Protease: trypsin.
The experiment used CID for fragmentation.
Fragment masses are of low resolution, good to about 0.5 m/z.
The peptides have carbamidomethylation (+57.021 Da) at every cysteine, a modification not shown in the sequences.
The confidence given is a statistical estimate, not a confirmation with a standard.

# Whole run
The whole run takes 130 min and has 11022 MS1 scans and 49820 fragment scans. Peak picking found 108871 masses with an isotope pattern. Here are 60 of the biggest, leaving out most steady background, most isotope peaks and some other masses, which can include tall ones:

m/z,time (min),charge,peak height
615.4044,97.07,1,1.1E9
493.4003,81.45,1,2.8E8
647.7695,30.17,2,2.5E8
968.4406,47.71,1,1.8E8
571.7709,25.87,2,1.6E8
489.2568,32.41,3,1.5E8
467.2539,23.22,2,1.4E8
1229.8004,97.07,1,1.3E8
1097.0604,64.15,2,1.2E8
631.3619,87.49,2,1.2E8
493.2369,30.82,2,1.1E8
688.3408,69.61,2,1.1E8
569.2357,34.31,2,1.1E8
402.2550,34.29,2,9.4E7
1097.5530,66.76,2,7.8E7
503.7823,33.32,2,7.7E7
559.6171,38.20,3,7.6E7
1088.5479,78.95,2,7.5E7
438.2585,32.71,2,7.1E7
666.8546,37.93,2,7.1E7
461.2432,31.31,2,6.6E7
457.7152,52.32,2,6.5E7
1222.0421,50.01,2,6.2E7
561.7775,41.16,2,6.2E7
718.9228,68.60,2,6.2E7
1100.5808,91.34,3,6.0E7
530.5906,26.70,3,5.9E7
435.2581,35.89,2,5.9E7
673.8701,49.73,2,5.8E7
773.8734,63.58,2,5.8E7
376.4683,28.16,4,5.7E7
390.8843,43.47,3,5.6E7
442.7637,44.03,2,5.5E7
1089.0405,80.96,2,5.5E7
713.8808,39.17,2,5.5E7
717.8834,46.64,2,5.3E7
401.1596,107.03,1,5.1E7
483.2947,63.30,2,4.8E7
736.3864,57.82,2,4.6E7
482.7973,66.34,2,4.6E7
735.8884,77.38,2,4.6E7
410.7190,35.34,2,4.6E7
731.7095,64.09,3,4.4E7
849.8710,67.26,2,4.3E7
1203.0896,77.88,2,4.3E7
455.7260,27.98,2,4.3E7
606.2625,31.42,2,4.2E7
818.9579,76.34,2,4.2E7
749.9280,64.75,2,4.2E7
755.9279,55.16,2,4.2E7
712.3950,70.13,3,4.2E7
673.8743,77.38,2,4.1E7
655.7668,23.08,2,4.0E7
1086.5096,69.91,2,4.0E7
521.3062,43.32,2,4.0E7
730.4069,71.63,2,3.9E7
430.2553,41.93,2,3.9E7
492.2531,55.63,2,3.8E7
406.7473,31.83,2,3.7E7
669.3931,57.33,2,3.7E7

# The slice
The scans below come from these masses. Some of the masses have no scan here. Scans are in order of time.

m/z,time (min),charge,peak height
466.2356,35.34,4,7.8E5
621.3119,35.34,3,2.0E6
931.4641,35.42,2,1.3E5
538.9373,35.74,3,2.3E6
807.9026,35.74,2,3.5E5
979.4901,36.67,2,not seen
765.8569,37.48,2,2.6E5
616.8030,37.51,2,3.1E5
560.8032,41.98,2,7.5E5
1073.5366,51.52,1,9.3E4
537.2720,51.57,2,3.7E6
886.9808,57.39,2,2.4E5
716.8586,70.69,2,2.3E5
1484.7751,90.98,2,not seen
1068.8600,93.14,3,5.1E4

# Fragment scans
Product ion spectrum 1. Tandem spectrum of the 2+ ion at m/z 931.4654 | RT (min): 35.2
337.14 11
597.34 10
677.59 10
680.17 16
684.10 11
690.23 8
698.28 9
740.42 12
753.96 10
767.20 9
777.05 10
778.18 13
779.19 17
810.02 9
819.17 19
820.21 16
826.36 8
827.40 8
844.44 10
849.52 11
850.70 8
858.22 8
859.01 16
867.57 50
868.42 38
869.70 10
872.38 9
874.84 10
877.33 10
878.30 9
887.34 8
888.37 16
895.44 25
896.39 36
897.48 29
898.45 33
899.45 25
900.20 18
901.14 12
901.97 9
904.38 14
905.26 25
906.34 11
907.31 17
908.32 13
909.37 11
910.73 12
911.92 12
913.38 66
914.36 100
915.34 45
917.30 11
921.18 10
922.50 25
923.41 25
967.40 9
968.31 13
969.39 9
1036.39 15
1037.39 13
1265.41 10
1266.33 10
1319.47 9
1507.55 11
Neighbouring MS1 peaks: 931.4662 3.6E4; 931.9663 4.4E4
Suggested sequence: KPEEITKEEYASFYK, 0.99
Peak assignments: 337.14 b3-18, 597.34 b5, 680.17 b6-18, 698.28 b6, 778.18 y6, 826.36 b7, 867.57 y14^2, 907.31 y7, 908.32 y7 isotope, 922.50 p-18^2, 1036.39 y8, 1265.41 y10, 1266.33 y10 isotope, 1507.55 y12

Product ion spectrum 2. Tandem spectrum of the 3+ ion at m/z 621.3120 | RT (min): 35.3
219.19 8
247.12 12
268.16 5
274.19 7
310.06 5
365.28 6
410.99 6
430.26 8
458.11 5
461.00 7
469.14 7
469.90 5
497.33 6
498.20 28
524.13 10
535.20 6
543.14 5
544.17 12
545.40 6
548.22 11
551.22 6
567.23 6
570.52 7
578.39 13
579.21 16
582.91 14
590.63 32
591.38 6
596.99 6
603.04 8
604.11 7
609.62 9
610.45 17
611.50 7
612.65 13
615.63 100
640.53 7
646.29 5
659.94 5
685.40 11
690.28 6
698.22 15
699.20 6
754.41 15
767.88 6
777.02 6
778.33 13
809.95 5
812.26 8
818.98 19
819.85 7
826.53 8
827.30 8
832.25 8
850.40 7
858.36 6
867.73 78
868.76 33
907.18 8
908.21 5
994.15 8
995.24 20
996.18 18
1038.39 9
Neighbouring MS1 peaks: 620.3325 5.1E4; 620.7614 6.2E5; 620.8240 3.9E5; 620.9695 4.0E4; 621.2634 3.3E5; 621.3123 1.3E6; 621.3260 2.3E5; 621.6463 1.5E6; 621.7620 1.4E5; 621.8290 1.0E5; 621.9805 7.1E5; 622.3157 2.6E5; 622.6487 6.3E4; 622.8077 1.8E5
Same neutral mass as scan 1, at another charge and at about the same time. Recurring here: scan 1's b6, b7, y6, y7 and y14^2.
Suggested sequence: KPEEITKEEYASFYK, 0.99
Peak assignments: 310.06 y2, 544.17 y4, 579.21 b5-18, 582.91 y9^2, 659.94 b11^2, 698.22 b6, 699.20 b6 isotope, 754.41 y12^2, 777.02 b13^2, 778.33 y6, 818.98 y13^2, 826.53 b7, 867.73 y14^2, 907.18 y7, 908.21 y7 isotope

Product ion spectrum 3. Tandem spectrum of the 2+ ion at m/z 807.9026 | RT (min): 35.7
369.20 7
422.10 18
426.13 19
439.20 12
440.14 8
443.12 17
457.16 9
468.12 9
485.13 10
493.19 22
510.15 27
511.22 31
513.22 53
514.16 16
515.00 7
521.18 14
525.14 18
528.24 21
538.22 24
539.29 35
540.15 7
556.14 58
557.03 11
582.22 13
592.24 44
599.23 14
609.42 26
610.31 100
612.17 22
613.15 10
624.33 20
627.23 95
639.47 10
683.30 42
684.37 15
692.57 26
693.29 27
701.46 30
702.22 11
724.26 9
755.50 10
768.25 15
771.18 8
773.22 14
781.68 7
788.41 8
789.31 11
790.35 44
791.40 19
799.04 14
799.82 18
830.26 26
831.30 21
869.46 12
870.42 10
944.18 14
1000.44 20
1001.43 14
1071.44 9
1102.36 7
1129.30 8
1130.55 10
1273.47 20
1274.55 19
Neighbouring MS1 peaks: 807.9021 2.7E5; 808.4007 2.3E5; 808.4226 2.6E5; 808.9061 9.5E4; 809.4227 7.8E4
Suggested sequence: NVQGSEGLFAVSGHGR, 0.99
Peak assignments: 369.20 y3, 426.13 y4, 468.12 b5-18, 513.22 y5, 514.16 y5 isotope, 612.17 y6, 613.15 y6 isotope, 683.30 y7, 684.37 y7 isotope, 701.46 y14^2, 768.25 b8-17, 799.04 p-18^2, 830.26 y8, 1000.44 y10, 1001.43 y10 isotope, 1102.36 b11, 1129.30 y11, 1273.47 y13, 1274.55 y13 isotope

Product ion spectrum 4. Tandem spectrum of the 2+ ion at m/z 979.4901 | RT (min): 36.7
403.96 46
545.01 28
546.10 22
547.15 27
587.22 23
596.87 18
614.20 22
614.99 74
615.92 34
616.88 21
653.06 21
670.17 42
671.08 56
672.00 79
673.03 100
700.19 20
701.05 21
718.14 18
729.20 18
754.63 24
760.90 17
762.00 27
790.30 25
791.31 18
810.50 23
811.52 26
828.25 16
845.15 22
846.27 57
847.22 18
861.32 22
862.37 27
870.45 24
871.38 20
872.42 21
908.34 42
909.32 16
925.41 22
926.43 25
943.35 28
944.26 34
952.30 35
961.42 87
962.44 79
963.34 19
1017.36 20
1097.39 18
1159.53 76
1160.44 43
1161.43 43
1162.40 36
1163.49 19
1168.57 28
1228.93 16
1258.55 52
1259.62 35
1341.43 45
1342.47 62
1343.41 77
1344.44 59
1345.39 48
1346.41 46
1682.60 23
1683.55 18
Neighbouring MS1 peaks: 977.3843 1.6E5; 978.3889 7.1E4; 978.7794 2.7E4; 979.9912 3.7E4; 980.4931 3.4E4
Suggested sequence: YASQHLVANIASTNPDTR, 0.99
Peak assignments: 545.01 y10^2, 587.22 b5, 700.19 b6, 790.30 y7, 861.32 y8, 862.37 y16^2, 870.45 b8, 1097.39 b10, 1159.53 y11, 1160.44 y11 isotope, 1168.57 b11, 1258.55 y12, 1259.62 y12 isotope, 1682.60 b16, 1683.55 b16 isotope

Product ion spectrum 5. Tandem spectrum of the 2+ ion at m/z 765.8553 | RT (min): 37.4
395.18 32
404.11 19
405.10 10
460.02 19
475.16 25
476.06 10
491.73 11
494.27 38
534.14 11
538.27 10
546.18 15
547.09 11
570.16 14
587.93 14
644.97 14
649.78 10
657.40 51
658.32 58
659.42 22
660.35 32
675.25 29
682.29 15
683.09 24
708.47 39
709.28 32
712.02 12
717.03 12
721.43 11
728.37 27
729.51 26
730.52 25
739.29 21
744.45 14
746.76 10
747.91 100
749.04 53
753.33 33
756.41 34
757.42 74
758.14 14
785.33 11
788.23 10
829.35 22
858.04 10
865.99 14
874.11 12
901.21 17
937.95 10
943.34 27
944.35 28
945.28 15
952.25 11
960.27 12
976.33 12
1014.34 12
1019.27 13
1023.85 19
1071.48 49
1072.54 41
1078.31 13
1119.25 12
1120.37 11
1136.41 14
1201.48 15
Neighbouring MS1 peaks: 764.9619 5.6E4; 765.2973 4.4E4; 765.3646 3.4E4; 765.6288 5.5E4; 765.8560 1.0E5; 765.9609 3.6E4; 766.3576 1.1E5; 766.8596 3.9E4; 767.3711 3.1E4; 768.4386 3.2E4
Suggested sequence: SENEGANTAYVTFK, 0.99
Peak assignments: 395.18 y3, 460.02 b4, 494.27 y4, 570.16 b6-18, 657.40 y5, 728.37 y6, 785.33 b8-18, 829.35 y7, 943.34 y8, 1014.34 y9, 1019.27 b10-18, 1071.48 y10, 1072.54 y10 isotope, 1136.41 b11

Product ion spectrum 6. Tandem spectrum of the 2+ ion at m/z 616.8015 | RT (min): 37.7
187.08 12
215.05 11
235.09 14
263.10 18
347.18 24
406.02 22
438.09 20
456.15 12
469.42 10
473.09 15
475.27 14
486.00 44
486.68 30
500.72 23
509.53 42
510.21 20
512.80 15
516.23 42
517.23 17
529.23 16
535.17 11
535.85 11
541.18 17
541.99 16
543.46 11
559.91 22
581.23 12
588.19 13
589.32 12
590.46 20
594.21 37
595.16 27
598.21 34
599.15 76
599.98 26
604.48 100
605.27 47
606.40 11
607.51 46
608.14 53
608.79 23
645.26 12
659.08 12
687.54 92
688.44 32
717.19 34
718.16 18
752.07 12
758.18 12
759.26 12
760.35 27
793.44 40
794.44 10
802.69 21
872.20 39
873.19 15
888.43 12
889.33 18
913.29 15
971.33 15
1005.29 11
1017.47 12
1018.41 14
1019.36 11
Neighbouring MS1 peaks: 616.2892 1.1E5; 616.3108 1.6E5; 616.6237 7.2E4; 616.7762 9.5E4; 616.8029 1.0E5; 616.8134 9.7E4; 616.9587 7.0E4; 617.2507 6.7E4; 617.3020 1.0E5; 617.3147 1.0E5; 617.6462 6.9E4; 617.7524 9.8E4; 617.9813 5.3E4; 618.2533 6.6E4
Suggested sequence: DVEEN(+0.98)GLQSLK, 0.95
Peak assignments: 187.08 a2, 215.05 b2, 347.18 y3, 473.09 b4, 475.27 y4, 588.19 b5 or y5, 608.14 p-18^2, 645.26 b6 or y6, 758.18 b7, 760.35 y7, 889.33 y8, 1018.41 y9, 1019.36 y9 isotope

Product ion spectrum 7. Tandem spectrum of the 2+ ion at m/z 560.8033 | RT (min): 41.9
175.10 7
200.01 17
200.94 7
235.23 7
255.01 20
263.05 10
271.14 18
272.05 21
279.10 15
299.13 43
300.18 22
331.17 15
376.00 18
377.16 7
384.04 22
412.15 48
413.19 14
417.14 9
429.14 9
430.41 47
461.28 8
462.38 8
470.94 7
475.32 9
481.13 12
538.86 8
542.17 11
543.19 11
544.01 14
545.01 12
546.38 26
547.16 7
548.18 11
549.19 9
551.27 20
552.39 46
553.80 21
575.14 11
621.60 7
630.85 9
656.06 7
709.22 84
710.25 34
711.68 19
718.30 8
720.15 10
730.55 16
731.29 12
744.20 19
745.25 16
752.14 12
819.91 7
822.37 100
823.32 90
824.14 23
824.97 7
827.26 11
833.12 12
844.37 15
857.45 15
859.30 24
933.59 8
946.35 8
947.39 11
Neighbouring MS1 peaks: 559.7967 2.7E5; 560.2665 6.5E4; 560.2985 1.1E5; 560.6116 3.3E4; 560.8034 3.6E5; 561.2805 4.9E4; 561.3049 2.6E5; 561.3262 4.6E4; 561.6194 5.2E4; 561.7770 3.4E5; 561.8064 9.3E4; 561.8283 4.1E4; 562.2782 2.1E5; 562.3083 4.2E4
Suggested sequence: GAAVIYEEIR, 0.99
Peak assignments: 175.10 y1, 200.01 b3, 271.14 a4 or y2-17, 299.13 b4, 412.15 b5, 413.19 b5 isotope, 417.14 y3, 461.28 y7^2, 575.14 b6, 709.22 y5, 710.25 y5 isotope, 822.37 y6, 946.35 b9

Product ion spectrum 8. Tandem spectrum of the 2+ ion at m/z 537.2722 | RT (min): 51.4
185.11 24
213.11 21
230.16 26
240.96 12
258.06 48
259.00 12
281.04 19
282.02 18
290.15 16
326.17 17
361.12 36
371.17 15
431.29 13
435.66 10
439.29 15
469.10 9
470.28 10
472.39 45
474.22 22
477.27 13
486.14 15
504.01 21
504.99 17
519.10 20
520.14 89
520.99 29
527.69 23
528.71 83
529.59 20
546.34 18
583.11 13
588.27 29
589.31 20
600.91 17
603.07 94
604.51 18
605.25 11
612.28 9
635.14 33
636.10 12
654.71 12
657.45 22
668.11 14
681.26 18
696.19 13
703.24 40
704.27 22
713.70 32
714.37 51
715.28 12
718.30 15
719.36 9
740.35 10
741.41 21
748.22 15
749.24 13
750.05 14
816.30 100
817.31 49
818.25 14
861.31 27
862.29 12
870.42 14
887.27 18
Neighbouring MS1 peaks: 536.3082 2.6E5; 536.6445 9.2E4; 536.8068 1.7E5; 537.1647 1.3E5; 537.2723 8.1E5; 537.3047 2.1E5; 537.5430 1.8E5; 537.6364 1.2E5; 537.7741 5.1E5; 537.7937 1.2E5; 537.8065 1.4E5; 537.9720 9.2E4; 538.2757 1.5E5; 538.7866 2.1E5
Suggested sequence: WALDNLADR, 0.99
Peak assignments: 230.16 a2, 258.06 b2, 290.15 y2, 361.12 y3, 371.17 b3, 474.22 y4, 486.14 b4, 588.27 y5, 703.24 y6, 704.27 y6 isotope, 816.30 y7, 817.31 y7 isotope, 870.42 y8-17, 887.27 y8

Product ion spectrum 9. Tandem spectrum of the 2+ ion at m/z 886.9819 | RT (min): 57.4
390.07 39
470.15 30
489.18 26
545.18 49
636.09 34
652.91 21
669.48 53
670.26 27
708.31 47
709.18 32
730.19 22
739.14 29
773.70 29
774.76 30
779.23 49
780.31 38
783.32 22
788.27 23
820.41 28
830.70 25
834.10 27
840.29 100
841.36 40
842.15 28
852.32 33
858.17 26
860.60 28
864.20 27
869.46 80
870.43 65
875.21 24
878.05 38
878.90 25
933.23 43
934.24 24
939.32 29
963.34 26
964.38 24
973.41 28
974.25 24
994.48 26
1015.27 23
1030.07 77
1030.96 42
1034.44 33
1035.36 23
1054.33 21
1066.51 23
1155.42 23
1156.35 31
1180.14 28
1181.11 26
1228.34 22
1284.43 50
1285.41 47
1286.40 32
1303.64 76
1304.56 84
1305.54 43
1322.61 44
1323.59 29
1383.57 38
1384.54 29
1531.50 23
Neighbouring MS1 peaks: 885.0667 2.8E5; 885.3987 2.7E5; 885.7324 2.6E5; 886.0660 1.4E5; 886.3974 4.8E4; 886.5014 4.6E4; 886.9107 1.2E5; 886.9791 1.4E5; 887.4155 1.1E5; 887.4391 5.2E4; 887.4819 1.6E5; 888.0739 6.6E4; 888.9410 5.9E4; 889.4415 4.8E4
Suggested sequence: IINEPTAAALAYGLNNK, 0.99
Peak assignments: 470.15 b4, 545.18 y5, 708.31 y6, 773.70 y15^2, 779.23 y7, 878.05 p-18^2, 963.34 y9, 994.48 b10, 1034.44 y10, 1035.36 y10 isotope, 1303.64 y13

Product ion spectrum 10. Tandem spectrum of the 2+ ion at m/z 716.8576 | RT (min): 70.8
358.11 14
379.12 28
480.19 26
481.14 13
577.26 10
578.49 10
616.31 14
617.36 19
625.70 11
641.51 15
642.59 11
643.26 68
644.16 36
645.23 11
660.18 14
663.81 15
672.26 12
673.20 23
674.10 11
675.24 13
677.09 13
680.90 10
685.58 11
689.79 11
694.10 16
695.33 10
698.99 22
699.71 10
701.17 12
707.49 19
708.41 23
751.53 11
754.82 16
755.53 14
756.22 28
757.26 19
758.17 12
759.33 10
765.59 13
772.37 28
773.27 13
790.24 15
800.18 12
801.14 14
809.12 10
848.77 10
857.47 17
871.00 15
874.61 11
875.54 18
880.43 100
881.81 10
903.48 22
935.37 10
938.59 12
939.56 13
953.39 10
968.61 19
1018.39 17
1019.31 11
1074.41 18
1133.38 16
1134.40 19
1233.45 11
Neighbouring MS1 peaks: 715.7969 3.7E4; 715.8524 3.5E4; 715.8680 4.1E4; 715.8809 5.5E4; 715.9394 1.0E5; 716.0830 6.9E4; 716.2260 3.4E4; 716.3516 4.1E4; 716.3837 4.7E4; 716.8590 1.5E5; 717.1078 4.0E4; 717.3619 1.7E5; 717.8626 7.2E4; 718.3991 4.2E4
Suggested sequence: VTVDDFIYTGFR, 0.99
Peak assignments: 379.12 y3, 480.19 y4, 643.26 y5, 644.16 y5 isotope, 756.22 y6, 772.37 b7-18, 773.27 b7-18 isotope, 790.24 b7, 903.48 y7, 935.37 b8-18, 953.39 b8, 1018.39 y8, 1019.31 y8 isotope, 1133.38 y9

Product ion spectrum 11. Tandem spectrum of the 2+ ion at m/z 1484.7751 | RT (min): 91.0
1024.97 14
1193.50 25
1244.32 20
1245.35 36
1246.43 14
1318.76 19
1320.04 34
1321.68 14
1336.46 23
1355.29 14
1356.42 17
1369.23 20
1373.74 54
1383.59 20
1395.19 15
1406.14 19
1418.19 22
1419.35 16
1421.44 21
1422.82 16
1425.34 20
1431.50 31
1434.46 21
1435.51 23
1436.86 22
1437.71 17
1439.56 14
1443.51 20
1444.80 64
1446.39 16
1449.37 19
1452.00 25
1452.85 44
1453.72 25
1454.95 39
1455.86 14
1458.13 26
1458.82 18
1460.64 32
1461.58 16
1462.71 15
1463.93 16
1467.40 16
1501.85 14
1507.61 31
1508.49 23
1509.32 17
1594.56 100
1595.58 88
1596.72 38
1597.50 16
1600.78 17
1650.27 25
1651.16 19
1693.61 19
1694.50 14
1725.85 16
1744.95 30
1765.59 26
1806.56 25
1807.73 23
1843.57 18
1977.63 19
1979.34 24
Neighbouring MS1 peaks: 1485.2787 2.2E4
Suggested sequence: ALSSAYMPIGAVLVSPEITEVIYSQSNK as its M+1 isotope, 0.15; or IM(+15.99)AFVGGPSTEGPGAIVSKSLSEPIRSHK, 0.10; or WSCPLTAVLVVAAVKPSLSQEM(+15.99)LPEAR, 0.05
Peak assignments for the first candidate: 1373.74 b14, 1460.64 b15, 1461.58 b15 isotope, 1507.61 y13, 1508.49 y13 isotope, 1594.56 y14, 1595.58 y14 isotope, 1693.61 y15, 1694.50 y15 isotope

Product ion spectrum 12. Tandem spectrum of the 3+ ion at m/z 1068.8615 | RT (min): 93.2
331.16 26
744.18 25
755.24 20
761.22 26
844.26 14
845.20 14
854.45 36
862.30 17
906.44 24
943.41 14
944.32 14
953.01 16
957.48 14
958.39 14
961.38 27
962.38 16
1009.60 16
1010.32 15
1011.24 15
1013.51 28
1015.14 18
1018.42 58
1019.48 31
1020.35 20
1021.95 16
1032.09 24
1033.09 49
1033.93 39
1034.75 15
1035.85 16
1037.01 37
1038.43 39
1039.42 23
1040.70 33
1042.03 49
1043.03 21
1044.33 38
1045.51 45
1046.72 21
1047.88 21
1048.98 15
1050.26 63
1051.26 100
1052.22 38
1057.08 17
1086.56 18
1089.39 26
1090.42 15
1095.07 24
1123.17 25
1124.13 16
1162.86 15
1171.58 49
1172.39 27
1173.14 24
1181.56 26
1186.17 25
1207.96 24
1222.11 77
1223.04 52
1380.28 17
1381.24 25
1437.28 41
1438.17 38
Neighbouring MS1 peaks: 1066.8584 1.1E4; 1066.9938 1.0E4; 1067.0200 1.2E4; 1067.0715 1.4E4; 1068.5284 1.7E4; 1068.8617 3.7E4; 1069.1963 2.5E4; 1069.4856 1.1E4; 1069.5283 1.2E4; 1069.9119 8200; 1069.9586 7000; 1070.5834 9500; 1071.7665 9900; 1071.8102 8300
Suggested sequence: GLEFNSITPNLLASGADDGEICIWDLASPK as its M+1 isotope, 0.90
Peak assignments: 331.16 y3, 761.22 b7, 862.30 b8, 953.01 y18^2, 1009.60 y19^2, 1089.39 y9, 1090.42 y9 isotope, 1123.17 y21^2, 1171.58 y22^2, 1222.11 y23^2, 1437.28 b27^2

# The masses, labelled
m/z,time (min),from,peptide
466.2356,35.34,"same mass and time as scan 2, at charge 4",KPEEITKEEYASFYK
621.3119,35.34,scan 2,KPEEITKEEYASFYK
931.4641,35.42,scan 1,KPEEITKEEYASFYK
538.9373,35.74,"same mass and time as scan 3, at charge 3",NVQGSEGLFAVSGHGR
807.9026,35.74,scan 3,NVQGSEGLFAVSGHGR
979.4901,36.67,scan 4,YASQHLVANIASTNPDTR
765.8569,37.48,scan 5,SENEGANTAYVTFK
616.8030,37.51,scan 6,DVEEN(+0.98)GLQSLK
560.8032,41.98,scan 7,GAAVIYEEIR
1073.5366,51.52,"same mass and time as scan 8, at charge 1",WALDNLADR
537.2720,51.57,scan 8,WALDNLADR
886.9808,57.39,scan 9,IINEPTAAALAYGLNNK
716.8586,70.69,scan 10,VTVDDFIYTGFR
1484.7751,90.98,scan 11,ALSSAYMPIGAVLVSPEITEVIYSQSNK as its M+1 isotope (only a guess)
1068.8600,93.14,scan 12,GLEFNSITPNLLASGADDGEICIWDLASPK as its M+1 isotope